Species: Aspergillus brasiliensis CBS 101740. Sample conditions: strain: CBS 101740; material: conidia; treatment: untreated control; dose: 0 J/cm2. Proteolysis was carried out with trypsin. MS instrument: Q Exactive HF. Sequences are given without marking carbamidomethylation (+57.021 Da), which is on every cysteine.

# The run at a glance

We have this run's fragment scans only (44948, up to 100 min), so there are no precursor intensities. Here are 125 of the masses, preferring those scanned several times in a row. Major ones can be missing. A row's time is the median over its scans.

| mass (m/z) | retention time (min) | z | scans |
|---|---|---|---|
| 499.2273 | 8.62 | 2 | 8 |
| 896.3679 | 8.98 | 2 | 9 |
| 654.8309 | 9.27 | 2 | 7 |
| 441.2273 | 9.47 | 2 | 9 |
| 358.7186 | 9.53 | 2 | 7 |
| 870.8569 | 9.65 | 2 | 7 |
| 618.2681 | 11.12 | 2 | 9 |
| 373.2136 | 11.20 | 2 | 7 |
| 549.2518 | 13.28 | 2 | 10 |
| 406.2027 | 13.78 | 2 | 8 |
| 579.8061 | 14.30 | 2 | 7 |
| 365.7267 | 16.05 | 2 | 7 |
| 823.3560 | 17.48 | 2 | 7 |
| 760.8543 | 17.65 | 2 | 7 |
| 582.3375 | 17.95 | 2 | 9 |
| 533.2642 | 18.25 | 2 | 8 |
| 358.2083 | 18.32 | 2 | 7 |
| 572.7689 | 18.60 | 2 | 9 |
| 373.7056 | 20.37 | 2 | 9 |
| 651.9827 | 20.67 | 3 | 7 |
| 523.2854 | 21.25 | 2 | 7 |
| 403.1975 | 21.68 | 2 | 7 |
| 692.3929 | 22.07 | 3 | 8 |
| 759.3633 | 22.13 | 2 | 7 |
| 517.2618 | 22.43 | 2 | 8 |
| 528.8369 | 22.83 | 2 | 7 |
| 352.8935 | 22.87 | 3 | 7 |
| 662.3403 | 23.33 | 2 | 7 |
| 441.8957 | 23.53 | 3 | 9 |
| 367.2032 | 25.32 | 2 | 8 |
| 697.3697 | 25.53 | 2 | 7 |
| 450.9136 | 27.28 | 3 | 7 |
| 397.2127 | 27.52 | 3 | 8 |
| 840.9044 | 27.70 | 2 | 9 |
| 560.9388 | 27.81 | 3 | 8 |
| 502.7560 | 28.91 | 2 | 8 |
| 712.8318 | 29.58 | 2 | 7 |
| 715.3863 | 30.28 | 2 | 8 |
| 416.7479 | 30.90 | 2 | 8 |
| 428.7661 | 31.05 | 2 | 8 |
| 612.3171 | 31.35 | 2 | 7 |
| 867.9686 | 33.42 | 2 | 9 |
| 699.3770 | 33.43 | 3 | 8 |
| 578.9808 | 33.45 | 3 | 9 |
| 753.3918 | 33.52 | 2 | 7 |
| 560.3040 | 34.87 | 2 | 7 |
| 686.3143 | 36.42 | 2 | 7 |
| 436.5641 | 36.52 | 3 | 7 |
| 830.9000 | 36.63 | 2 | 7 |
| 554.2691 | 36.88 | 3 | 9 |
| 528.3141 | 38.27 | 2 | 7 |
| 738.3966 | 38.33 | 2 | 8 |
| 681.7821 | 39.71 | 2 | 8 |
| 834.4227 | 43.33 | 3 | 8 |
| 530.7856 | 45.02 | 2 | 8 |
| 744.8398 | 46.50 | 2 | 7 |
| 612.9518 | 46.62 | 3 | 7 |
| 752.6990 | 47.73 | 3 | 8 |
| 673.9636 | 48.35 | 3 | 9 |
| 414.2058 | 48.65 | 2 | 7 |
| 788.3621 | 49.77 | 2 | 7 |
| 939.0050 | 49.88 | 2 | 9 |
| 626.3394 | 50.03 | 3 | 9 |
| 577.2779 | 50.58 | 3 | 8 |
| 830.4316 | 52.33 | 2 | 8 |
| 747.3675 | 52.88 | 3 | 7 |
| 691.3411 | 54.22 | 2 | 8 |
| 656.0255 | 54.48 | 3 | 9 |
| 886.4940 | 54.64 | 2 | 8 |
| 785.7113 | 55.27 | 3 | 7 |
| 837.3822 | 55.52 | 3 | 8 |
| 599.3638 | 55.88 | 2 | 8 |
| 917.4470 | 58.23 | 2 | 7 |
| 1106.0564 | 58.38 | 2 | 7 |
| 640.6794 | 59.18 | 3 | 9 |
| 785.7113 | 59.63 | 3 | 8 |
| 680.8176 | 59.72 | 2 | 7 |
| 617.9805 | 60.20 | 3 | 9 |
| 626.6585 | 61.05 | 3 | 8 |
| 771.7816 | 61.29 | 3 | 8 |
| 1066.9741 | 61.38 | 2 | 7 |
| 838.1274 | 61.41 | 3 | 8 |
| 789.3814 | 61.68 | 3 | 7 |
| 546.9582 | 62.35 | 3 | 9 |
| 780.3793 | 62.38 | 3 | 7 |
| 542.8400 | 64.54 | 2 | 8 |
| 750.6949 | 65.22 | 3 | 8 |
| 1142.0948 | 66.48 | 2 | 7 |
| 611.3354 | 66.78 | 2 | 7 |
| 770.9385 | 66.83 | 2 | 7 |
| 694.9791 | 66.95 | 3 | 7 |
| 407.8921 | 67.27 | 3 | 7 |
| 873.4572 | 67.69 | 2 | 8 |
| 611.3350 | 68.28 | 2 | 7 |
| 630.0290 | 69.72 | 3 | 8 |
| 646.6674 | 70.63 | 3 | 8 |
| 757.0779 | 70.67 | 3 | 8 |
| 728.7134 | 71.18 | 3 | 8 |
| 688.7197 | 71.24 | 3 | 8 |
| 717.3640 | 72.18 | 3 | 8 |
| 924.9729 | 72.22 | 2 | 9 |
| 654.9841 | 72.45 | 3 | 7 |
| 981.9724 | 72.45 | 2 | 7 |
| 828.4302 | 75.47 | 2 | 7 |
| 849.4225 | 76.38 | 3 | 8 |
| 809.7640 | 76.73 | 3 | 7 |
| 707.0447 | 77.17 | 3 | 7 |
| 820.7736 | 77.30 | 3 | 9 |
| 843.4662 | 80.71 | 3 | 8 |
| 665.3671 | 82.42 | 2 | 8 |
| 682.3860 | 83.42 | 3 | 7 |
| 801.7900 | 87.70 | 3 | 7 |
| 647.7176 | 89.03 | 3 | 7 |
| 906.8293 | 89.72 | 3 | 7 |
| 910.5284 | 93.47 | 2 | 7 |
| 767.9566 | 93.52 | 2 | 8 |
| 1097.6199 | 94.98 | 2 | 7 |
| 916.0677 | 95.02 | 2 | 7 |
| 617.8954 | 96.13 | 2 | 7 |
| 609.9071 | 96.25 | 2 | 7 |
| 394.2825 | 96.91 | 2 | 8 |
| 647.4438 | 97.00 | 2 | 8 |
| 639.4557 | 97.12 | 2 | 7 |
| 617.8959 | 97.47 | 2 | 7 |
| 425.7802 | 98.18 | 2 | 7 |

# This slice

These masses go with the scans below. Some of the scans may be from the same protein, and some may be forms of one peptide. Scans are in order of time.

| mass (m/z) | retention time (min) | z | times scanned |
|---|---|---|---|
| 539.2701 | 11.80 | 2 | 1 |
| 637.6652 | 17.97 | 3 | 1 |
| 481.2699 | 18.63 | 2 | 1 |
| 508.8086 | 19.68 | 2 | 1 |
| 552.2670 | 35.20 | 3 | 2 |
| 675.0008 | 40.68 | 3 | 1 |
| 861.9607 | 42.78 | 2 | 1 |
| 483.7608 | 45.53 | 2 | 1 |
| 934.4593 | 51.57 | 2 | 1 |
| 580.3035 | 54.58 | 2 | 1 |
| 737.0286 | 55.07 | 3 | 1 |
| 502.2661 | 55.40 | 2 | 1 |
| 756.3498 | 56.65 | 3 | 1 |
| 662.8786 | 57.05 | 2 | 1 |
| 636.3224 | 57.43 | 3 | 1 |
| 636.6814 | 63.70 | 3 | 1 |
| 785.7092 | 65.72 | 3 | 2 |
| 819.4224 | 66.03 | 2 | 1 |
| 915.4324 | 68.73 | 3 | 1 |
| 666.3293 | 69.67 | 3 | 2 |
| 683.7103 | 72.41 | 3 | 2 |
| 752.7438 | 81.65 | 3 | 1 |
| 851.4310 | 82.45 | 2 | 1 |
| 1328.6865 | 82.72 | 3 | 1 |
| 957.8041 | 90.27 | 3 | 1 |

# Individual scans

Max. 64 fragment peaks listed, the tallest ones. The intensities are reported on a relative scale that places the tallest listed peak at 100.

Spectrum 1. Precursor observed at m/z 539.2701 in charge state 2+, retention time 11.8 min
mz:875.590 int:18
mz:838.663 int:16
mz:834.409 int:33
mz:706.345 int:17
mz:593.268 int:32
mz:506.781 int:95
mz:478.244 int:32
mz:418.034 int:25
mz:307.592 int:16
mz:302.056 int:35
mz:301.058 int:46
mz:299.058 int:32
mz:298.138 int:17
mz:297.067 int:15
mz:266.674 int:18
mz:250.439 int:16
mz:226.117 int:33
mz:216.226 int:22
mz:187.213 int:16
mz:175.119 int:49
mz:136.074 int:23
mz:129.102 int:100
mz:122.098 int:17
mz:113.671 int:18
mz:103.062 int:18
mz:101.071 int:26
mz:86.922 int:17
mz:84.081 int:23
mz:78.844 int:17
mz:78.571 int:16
Leading candidate: DKQLDTMAR
ID confidence: 98%
Competing matches: -
Protein: Uncharacterized protein (ASPBRDRAFT_341015, A0A1L9U753)
Peak annotations: 175.119: y1 | 478.244: y4 | 593.268: y5 | 706.345: y6 | 834.409: y7 | 226.117: b2-18 | 84.081: K-17 immonium | 101.071: Q immonium

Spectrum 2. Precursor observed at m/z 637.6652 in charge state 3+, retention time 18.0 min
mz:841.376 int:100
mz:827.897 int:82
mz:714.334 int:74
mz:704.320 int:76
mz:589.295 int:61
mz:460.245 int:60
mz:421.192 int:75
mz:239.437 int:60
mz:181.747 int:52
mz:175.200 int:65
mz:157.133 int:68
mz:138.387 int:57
Leading candidate: KKEVITEEIHDEGEVR
ID confidence: 90%
Competing matches: -
Protein: Uncharacterized protein (ASPBRDRAFT_341015, A0A1L9U753)
Peak annotations: 460.245: y4 | 589.295: y5 | 704.320: y6 | 841.376: y7 | 421.192: y7^2 | 827.897: y14^2

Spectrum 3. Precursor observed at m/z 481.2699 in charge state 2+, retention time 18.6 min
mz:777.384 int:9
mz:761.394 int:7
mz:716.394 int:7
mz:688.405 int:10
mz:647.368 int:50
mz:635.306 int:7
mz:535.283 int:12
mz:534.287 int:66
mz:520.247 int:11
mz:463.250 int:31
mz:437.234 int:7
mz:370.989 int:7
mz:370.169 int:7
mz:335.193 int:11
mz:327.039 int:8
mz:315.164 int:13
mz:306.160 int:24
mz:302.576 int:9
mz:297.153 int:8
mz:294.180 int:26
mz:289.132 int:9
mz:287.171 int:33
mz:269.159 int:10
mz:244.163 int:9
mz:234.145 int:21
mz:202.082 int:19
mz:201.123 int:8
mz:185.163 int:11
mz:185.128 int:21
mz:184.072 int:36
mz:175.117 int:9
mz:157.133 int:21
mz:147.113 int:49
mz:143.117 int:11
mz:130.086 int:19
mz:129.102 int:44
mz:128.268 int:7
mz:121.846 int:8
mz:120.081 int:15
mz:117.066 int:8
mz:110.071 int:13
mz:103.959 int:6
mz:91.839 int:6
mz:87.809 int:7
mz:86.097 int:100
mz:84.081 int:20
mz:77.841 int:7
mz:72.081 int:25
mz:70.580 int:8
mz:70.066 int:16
Leading candidate: GSGLIAGATSK
ID confidence: 99%
Competing matches: -
Protein: Uncharacterized protein (ASPBRDRAFT_341015, A0A1L9U753)
Peak annotations: 147.113: y1 | 234.145: y2 | 335.193: y3 | 463.250: y5 | 534.287: y6 | 647.368: y7 | 202.082: b3 | 315.164: b4 | 129.102: y1-18 | 130.086: y1-17 | 184.072: b3-18 | 297.153: b4-18 | 117.066: a2 | 287.171: a4 | 157.133: internal IA-28 | 185.128: internal IA | 84.081: K-17 immonium | 86.097: L/I immonium

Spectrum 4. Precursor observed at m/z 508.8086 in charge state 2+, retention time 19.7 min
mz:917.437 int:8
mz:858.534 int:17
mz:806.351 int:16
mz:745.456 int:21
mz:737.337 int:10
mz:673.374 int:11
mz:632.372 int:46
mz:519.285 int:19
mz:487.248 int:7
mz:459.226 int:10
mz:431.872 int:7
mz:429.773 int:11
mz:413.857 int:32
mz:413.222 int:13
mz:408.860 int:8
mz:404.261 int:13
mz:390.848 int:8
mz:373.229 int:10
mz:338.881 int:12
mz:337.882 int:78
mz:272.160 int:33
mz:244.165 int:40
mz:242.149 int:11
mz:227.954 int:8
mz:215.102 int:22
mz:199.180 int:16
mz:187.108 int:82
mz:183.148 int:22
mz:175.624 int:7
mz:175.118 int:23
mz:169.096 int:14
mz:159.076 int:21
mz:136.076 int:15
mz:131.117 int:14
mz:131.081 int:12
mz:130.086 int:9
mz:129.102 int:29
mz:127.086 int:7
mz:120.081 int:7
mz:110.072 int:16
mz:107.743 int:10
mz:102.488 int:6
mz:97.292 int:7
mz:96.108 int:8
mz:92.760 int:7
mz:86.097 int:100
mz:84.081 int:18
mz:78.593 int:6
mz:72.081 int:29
Leading candidate: SALILDKTR
ID confidence: 99%
Competing matches: -
Protein: Glutamate synthase [NADH] (ASPBRDRAFT_195651, A0A1L9UMR5)
Peak annotations: 175.118: y1 | 404.261: y3 | 519.285: y4 | 632.372: y5 | 745.456: y6 | 373.229: y6^2 | 858.534: y7 | 429.773: y7^2 | 159.076: b2 | 272.160: b3 | 131.081: a2 | 244.165: a3 | 84.081: K-17 immonium | 86.097: L/I immonium

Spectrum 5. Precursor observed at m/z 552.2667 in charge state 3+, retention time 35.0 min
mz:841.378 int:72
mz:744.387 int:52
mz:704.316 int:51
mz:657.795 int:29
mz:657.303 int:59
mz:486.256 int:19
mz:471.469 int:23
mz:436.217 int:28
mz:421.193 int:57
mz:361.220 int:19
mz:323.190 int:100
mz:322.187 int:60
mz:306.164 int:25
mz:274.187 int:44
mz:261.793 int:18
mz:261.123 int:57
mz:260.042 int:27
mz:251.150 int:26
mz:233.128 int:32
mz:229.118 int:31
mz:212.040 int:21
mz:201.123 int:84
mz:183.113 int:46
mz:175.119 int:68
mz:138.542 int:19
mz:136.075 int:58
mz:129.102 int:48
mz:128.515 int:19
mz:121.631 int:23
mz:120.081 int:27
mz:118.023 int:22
Against scan 2, this peptide measures about 256.20 Da lighter. Shared peaks include that scan's y6, y7 and y7^2.
Leading candidate: EVITEEIHDEGEVR
ID confidence: 90%
Competing matches: -
Protein: Uncharacterized protein (ASPBRDRAFT_341015, A0A1L9U753)
Peak annotations: 175.119: y1 | 274.187: y2 | 704.316: y6 | 841.378: y7 | 421.193: y7^2 | 657.303: y11^2 | 229.118: b2 | 201.123: a2

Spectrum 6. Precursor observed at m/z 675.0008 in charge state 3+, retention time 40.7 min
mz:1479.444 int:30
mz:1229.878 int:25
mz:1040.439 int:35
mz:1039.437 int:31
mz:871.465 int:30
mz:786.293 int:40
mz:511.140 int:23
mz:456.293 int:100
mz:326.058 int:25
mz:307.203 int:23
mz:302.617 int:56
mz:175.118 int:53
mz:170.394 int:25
Leading candidate: CHLNTCPVGIATQDPALR
ID confidence: 90%
Competing matches: -
Protein: Glutamate synthase [NADH] (ASPBRDRAFT_195651, A0A1L9UMR5)
Peak annotations: 175.118: y1 | 456.293: y4 | 871.465: y8 | 786.293: b6 | 1039.437: b9 | 1040.439: b9 M+1

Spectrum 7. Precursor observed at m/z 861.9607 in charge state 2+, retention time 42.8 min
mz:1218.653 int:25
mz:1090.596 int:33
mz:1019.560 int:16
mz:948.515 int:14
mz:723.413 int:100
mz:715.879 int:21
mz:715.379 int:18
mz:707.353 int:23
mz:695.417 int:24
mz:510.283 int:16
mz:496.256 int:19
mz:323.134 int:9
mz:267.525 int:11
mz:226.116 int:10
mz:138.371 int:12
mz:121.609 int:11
Leading candidate: RPAIDAVPQAAQQTVSA
ID confidence: 90%
Competing matches: -
Protein: Glutamate synthase [NADH] (ASPBRDRAFT_195651, A0A1L9UMR5)
Peak annotations: 723.413: b7 | 948.515: b9 | 1019.560: b10 | 510.283: b10^2 | 1090.596: b11 | 1218.653: b12 | 715.379: b14-18^2 | 695.417: a7 | 226.116: internal PQ | 715.879: b14-18^2 M+1

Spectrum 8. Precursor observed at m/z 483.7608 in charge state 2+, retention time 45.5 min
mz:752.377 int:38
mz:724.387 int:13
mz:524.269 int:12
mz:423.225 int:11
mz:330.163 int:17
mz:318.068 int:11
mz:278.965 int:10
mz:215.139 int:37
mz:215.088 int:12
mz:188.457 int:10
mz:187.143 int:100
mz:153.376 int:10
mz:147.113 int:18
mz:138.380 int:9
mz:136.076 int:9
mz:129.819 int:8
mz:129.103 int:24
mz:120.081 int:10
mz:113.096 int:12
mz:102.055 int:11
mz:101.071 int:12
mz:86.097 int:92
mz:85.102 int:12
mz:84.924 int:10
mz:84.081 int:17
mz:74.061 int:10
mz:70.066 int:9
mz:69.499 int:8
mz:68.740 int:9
Leading candidate: TIDITFEK
ID confidence: 99%
Competing matches: -
Protein: Glutamate synthase [NADH] (ASPBRDRAFT_195651, A0A1L9UMR5)
Peak annotations: 147.113: y1 | 423.225: y3 | 524.269: y4 | 752.377: y6 | 215.139: b2 | 330.163: b3 | 129.103: y1-18 | 74.061: a1 | 187.143: a2 | 84.081: K-17 immonium | 86.097: L/I immonium | 102.055: E immonium | 120.081: F immonium

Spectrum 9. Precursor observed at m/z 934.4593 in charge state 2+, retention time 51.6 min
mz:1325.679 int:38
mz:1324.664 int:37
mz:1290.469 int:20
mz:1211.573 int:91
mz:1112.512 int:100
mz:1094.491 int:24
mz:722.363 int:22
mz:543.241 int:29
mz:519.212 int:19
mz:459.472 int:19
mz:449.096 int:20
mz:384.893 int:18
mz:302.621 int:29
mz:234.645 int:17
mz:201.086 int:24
Leading candidate: AEENVIVGNTCLYGATR at M+1
ID confidence: 90%
Competing matches: -
Protein: Glutamate synthase [NADH] (ASPBRDRAFT_195651, A0A1L9UMR5)
Peak annotations: 1112.512: y10 | 1211.573: y11 | 1324.664: y12 | 201.086: b2 | 543.241: b5 | 1094.491: y10-18

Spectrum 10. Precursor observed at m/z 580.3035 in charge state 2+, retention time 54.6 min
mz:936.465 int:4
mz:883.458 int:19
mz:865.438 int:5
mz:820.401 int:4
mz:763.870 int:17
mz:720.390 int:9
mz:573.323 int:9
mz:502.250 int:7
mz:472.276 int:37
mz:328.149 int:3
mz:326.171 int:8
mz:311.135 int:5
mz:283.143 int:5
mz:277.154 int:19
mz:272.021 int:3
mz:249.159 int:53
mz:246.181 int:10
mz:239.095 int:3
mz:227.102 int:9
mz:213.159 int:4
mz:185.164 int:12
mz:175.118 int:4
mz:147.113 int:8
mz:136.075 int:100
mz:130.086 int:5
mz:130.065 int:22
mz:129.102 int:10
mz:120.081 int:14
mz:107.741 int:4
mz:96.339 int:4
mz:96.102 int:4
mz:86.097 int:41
Leading candidate: YLYFTPEVK
ID confidence: 99%
Competing matches: -
Protein: Uncharacterized protein (ASPBRDRAFT_341015, A0A1L9U753)
Peak annotations: 147.113: y1 | 246.181: y2 | 472.276: y4 | 573.323: y5 | 720.390: y6 | 883.458: y7 | 277.154: b2 | 129.102: y1-18 | 130.086: y1-17 | 865.438: y7-18 | 249.159: a2 | 227.102: internal PE | 326.171: internal PEV | 328.149: internal TPE | 86.097: L/I immonium | 120.081: F immonium | 136.075: Y immonium

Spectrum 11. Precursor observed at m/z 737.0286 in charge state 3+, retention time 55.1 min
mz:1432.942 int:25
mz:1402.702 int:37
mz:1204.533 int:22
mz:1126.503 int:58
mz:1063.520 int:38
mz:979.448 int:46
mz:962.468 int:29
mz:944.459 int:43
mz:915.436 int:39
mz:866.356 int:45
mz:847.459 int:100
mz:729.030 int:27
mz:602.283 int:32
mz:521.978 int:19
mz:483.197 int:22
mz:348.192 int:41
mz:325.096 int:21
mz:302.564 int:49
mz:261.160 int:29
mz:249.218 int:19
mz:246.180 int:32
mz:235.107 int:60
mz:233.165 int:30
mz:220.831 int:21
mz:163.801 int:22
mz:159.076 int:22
Leading candidate: SAYGEGNKPELTDPELFDVK
ID confidence: 90%
Competing matches: -
Protein: Glutamate synthase [NADH] (ASPBRDRAFT_195651, A0A1L9UMR5)
Peak annotations: 246.180: y2 | 847.459: y7 | 962.468: y8 | 1063.520: y9 | 1402.702: y12 | 944.459: y17^2 | 159.076: b2 | 602.283: internal PELFD

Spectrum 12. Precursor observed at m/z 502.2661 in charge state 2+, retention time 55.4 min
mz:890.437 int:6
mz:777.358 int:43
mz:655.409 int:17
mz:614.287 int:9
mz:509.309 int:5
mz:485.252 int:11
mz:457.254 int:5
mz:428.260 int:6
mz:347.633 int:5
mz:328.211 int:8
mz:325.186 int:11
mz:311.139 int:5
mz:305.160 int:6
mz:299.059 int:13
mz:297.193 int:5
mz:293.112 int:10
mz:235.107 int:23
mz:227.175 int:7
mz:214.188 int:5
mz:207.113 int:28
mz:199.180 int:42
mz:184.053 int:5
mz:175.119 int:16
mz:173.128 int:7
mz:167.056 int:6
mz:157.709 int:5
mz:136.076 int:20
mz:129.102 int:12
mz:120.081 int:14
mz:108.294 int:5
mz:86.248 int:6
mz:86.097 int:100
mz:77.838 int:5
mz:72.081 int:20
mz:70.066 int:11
Leading candidate: LIYEYFR
ID confidence: 99%
Competing matches: -
Protein: Glutamate synthase [NADH] (ASPBRDRAFT_195651, A0A1L9UMR5)
Peak annotations: 175.119: y1 | 485.252: y3 | 614.287: y4 | 777.358: y5 | 890.437: y6 | 227.175: b2 | 305.160: y2-17 | 199.180: a2 | 293.112: internal YE | 311.139: internal YF | 86.097: L/I immonium | 120.081: F immonium | 136.076: Y immonium

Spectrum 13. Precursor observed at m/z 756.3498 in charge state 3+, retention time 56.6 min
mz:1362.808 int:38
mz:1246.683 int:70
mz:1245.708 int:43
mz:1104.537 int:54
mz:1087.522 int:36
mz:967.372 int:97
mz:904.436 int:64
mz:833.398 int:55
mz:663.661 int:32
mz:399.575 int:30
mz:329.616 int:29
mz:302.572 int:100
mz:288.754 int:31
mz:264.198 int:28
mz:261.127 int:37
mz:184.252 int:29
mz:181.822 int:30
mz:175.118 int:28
Leading candidate: DGGEEHINDPVSIANMQDAVR
ID confidence: 90%
Competing matches: -
Protein: Glutamate synthase [NADH] (ASPBRDRAFT_195651, A0A1L9UMR5)
Peak annotations: 175.118: y1 | 833.398: y7 | 904.436: y8 | 1104.537: y10 | 967.372: b9 | 1087.522: y10-17

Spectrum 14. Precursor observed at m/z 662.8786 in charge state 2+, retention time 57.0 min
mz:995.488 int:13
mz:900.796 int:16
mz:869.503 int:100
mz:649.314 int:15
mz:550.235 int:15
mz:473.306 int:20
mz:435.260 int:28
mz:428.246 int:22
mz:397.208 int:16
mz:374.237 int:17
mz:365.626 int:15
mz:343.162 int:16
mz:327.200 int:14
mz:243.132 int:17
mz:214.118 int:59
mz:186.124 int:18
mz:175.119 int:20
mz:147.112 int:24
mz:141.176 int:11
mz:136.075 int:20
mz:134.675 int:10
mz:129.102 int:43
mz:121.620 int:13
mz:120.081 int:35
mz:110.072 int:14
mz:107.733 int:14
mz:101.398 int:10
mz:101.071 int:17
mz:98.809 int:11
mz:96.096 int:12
Leading candidate: GGVLEPEGIVNIK
ID confidence: 99%
Competing matches: -
Protein: Uncharacterized protein (ASPBRDRAFT_341015, A0A1L9U753)
Peak annotations: 147.112: y1 | 374.237: y3 | 473.306: y4 | 869.503: y8 | 435.260: y8^2 | 214.118: b3 | 327.200: b4 | 129.102: y1-18 | 186.124: a3 | 243.132: internal LE | 397.208: internal PEGI

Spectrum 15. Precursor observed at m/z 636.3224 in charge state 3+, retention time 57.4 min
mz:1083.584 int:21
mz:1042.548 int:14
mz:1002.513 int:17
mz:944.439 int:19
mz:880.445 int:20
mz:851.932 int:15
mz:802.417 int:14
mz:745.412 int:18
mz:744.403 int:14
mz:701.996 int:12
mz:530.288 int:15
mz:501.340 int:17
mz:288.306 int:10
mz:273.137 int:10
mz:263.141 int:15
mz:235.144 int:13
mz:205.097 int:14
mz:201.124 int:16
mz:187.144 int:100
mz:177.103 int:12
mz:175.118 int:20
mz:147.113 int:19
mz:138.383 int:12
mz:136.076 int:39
Leading candidate: FGVTSHYLADADELQIK
ID confidence: 90%
Competing matches: -
Protein: Glutamate synthase [NADH] (ASPBRDRAFT_195651, A0A1L9UMR5)
Peak annotations: 147.113: y1 | 501.340: y4 | 745.412: y6 | 1002.513: y9 | 851.932: y15^2 | 880.445: y16^2 | 205.097: b2 | 177.103: a2 | 136.076: Y immonium

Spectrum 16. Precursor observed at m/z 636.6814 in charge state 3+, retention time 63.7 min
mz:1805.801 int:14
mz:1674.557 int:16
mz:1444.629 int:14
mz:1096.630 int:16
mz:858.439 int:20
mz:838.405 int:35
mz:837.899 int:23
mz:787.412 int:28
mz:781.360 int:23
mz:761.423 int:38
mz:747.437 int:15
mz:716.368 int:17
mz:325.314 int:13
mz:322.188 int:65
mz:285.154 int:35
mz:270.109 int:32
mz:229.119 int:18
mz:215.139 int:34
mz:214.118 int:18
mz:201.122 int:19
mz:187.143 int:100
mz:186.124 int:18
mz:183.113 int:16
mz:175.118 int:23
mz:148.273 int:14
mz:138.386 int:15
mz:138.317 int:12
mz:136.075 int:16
Leading candidate: NVAIIGSGPAGLAAADQLNR
ID confidence: 90%
Competing matches: -
Protein: Glutamate synthase [NADH] (ASPBRDRAFT_195651, A0A1L9UMR5)
Peak annotations: 175.118: y1 | 716.368: y6 | 787.412: y7 | 858.439: y8 | 214.118: b2 | 285.154: b3 | 186.124: a2

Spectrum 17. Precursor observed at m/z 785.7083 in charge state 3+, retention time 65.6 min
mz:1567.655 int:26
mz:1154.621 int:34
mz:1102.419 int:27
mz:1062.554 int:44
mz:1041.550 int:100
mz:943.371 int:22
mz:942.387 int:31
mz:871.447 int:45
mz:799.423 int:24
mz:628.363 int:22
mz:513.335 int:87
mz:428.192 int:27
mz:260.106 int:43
Leading candidate: VCPAPCEGACVLGINEDPVGIK
ID confidence: 90%
Competing matches: -
Protein: Glutamate synthase [NADH] (ASPBRDRAFT_195651, A0A1L9UMR5)
Peak annotations: 513.335: y5 | 628.363: y6 | 871.447: y8 | 1041.550: y10 | 1154.621: y11 | 260.106: b2 | 428.192: b4 | 942.387: b9 | 1102.419: b10

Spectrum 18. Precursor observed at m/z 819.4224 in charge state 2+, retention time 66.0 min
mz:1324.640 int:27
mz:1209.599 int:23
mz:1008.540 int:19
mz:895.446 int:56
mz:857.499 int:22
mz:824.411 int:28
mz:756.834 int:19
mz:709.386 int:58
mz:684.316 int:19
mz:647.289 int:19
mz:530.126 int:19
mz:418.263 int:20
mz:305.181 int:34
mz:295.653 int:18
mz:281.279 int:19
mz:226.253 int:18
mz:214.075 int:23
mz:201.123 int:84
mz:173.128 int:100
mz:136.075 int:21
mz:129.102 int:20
Leading candidate: SLLDSNLADGAYISAK
ID confidence: 99%
Competing matches: -
Protein: Glutamate synthase [NADH] (ASPBRDRAFT_195651, A0A1L9UMR5)
Peak annotations: 305.181: y3 | 418.263: y4 | 709.386: y7 | 824.411: y8 | 895.446: y9 | 1008.540: y10 | 1209.599: y12 | 1324.640: y13 | 201.123: b2 | 129.102: y1-18 | 173.128: a2 | 136.075: Y immonium

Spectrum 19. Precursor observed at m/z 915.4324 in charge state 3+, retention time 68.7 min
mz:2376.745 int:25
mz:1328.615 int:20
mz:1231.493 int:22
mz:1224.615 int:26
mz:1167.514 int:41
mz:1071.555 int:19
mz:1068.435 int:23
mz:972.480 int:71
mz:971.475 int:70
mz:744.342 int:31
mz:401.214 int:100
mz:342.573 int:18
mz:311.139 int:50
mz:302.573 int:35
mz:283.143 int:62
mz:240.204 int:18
Leading candidate: FYVTDDDRIVCASEVGAVDIDPER at M+3
ID confidence: 60%
Competing matches: -
Protein: Glutamate synthase [NADH] (ASPBRDRAFT_195651, A0A1L9UMR5), if the peptide is right
Peak annotations: 401.214: y3 | 744.342: y6 | 971.475: y9 | 311.139: b2 | 283.143: a2 | 972.480: y9 M+1

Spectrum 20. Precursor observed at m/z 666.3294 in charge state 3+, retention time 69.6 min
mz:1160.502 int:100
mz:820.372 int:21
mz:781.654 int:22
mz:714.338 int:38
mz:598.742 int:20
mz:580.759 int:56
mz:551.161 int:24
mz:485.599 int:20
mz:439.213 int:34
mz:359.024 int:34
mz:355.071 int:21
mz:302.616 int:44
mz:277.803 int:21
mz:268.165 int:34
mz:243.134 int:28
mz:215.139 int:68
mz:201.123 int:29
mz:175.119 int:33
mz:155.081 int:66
Leading candidate: EIVDIPGLPESGEYHWR
ID confidence: 90%
Competing matches: -
Protein: Glutamate synthase [NADH] (ASPBRDRAFT_195651, A0A1L9UMR5)
Peak annotations: 175.119: y1 | 1160.502: y9 | 580.759: y9^2 | 714.338: y12^2 | 243.134: b2 | 439.213: b4-18 | 215.139: a2 | 155.081: internal PG | 268.165: internal IPG

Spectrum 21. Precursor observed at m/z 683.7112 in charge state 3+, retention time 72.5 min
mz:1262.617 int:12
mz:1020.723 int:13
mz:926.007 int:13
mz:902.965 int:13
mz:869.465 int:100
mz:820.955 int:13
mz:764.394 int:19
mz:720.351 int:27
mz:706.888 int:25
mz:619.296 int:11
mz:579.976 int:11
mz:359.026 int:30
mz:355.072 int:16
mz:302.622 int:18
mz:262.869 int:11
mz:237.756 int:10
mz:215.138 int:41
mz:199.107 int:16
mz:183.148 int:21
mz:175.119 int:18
Leading candidate: TPIPIDQVEPWTEIVRR
ID confidence: 90%
Competing matches: -
Protein: Glutamate synthase [NADH] (ASPBRDRAFT_195651, A0A1L9UMR5)
Peak annotations: 175.119: y1 | 706.888: y11^2 | 764.394: y12^2 | 820.955: y13^2 | 869.465: y14^2 | 579.976: y14^3 | 926.007: y15^2 | 199.107: b2

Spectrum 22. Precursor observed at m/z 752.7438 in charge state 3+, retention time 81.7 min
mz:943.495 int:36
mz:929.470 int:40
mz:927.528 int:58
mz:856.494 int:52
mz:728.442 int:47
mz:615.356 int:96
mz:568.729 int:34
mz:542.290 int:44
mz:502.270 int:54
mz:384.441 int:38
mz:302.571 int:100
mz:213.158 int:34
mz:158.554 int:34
Leading candidate: VDSLKAESVATEVAQLLVNNR
ID confidence: 90%
Competing matches: -
Protein: Uncharacterized protein (ASPBRDRAFT_341015, A0A1L9U753)
Peak annotations: 502.270: y4 | 615.356: y5 | 728.442: y6 | 856.494: y7 | 927.528: y8 | 929.470: b9 | 542.290: b11-18^2 | 213.158: internal LV

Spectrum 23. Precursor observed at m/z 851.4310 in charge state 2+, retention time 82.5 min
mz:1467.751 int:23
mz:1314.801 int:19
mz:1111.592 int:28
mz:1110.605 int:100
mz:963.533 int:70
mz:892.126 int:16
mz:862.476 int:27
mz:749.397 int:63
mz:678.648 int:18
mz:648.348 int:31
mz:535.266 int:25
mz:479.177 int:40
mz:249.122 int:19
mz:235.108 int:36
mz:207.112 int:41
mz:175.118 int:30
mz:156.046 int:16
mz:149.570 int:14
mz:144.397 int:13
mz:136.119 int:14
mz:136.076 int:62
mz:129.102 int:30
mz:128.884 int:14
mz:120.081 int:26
Leading candidate: AYEDIFTITLVTCR
ID confidence: 99%
Competing matches: -
Protein: Uncharacterized protein (ASPBRDRAFT_341015, A0A1L9U753)
Peak annotations: 175.118: y1 | 535.266: y4 | 648.348: y5 | 749.397: y6 | 862.476: y7 | 963.533: y8 | 1110.605: y9 | 1467.751: y12 | 235.108: b2 | 479.177: b4 | 207.112: a2 | 249.122: internal FT | 120.081: F immonium | 136.076: Y immonium

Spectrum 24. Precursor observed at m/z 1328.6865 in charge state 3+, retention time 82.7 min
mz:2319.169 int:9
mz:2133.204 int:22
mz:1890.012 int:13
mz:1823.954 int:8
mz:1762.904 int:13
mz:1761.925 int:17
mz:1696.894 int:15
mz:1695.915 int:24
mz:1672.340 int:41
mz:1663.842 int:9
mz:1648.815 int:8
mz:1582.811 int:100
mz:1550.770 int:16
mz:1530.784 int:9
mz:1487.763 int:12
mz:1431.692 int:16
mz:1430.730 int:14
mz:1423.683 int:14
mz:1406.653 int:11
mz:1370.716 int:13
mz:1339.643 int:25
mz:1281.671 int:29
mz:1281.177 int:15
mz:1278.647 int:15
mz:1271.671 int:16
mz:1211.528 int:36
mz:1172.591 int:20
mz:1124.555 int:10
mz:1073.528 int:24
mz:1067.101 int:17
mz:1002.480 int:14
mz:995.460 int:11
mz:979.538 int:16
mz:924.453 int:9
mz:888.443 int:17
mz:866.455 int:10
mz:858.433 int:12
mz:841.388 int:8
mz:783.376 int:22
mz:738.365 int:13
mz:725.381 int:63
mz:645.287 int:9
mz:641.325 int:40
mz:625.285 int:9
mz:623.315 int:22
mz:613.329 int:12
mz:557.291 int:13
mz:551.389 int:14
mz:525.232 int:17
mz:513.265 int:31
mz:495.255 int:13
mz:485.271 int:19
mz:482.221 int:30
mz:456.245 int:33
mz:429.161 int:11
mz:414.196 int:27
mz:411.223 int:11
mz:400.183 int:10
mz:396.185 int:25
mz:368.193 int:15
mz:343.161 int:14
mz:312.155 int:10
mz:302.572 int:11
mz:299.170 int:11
Leading candidate: unknown

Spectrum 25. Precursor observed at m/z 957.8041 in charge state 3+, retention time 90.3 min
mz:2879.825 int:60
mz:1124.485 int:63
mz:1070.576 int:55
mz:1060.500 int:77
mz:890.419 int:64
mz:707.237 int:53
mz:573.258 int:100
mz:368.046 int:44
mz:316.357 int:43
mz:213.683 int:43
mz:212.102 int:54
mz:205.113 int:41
Leading candidate: TVEGSEQFFPADLVLLSM[+15.9949]GFLGPEDR at M+1
ID confidence: 60%
Competing matches: -
Protein: Glutamate synthase [NADH] (ASPBRDRAFT_195651, A0A1L9UMR5), if the peptide is right
Peak annotations: 573.258: y5 | 1124.485: y10 | 1060.500: y10-64

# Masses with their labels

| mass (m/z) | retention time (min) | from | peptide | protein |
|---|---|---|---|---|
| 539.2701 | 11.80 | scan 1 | DKQLDTMAR | Uncharacterized protein (A0A1L9U753) |
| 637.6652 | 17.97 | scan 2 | KKEVITEEIHDEGEVR | Uncharacterized protein (A0A1L9U753) |
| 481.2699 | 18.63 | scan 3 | GSGLIAGATSK | Uncharacterized protein (A0A1L9U753) |
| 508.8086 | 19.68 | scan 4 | SALILDKTR | Glutamate synthase [NADH] (A0A1L9UMR5) |
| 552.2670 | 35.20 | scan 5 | EVITEEIHDEGEVR | Uncharacterized protein (A0A1L9U753) |
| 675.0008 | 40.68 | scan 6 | CHLNTCPVGIATQDPALR | Glutamate synthase [NADH] (A0A1L9UMR5) |
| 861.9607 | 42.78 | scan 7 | RPAIDAVPQAAQQTVSA | Glutamate synthase [NADH] (A0A1L9UMR5) |
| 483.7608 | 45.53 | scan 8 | TIDITFEK | Glutamate synthase [NADH] (A0A1L9UMR5) |
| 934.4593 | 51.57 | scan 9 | AEENVIVGNTCLYGATR at M+1 | Glutamate synthase [NADH] (A0A1L9UMR5) |
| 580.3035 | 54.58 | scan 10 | YLYFTPEVK | Uncharacterized protein (A0A1L9U753) |
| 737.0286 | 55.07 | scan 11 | SAYGEGNKPELTDPELFDVK | Glutamate synthase [NADH] (A0A1L9UMR5) |
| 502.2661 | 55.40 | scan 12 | LIYEYFR | Glutamate synthase [NADH] (A0A1L9UMR5) |
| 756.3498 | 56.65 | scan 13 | DGGEEHINDPVSIANMQDAVR | Glutamate synthase [NADH] (A0A1L9UMR5) |
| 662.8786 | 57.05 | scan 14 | GGVLEPEGIVNIK | Uncharacterized protein (A0A1L9U753) |
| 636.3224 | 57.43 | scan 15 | FGVTSHYLADADELQIK | Glutamate synthase [NADH] (A0A1L9UMR5) |
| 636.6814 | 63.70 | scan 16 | NVAIIGSGPAGLAAADQLNR | Glutamate synthase [NADH] (A0A1L9UMR5) |
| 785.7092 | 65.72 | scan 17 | VCPAPCEGACVLGINEDPVGIK | Glutamate synthase [NADH] (A0A1L9UMR5) |
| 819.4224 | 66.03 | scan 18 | SLLDSNLADGAYISAK | Glutamate synthase [NADH] (A0A1L9UMR5) |
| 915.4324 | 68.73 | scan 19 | FYVTDDDRIVCASEVGAVDIDPER at M+3 (uncertain) | Glutamate synthase [NADH] (A0A1L9UMR5), if the peptide is right |
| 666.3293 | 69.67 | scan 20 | EIVDIPGLPESGEYHWR | Glutamate synthase [NADH] (A0A1L9UMR5) |
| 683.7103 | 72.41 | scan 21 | TPIPIDQVEPWTEIVRR | Glutamate synthase [NADH] (A0A1L9UMR5) |
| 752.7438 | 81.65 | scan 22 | VDSLKAESVATEVAQLLVNNR | Uncharacterized protein (A0A1L9U753) |
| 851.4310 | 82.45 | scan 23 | AYEDIFTITLVTCR | Uncharacterized protein (A0A1L9U753) |
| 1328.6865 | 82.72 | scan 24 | not assigned | - |
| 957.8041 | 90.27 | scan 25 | TVEGSEQFFPADLVLLSM[+15.9949]GFLGPEDR at M+1 (uncertain) | Glutamate synthase [NADH] (A0A1L9UMR5), if the peptide is right |

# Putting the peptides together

- Scans 1, 2, 3, 5, 10, 14, 22 and 23: 8 peptides of Uncharacterized protein (ASPBRDRAFT_341015, A0A1L9U753). These scans cover residues 1681-1689, 1697-1712, 1732-1756, 2047-2059, 2063-2071 and 2234-2254 of its 2283 residues.
- Scans 4, 6, 7, 8, 9, 11, 12, 13, 15, 16, 17, 18, 20 and 21: 14 peptides of Glutamate synthase [NADH] (ASPBRDRAFT_195651, A0A1L9UMR5). These scans cover residues 190-209, 565-571, 643-650, 846-883, 918-934, 997-1013, 1190-1207, 1402-1418, 1610-1618, 1711-1732, 1760-1779, 1884-1899 and 2110-2126 of its 2126 residues. Scans 19 and 25 may belong here too.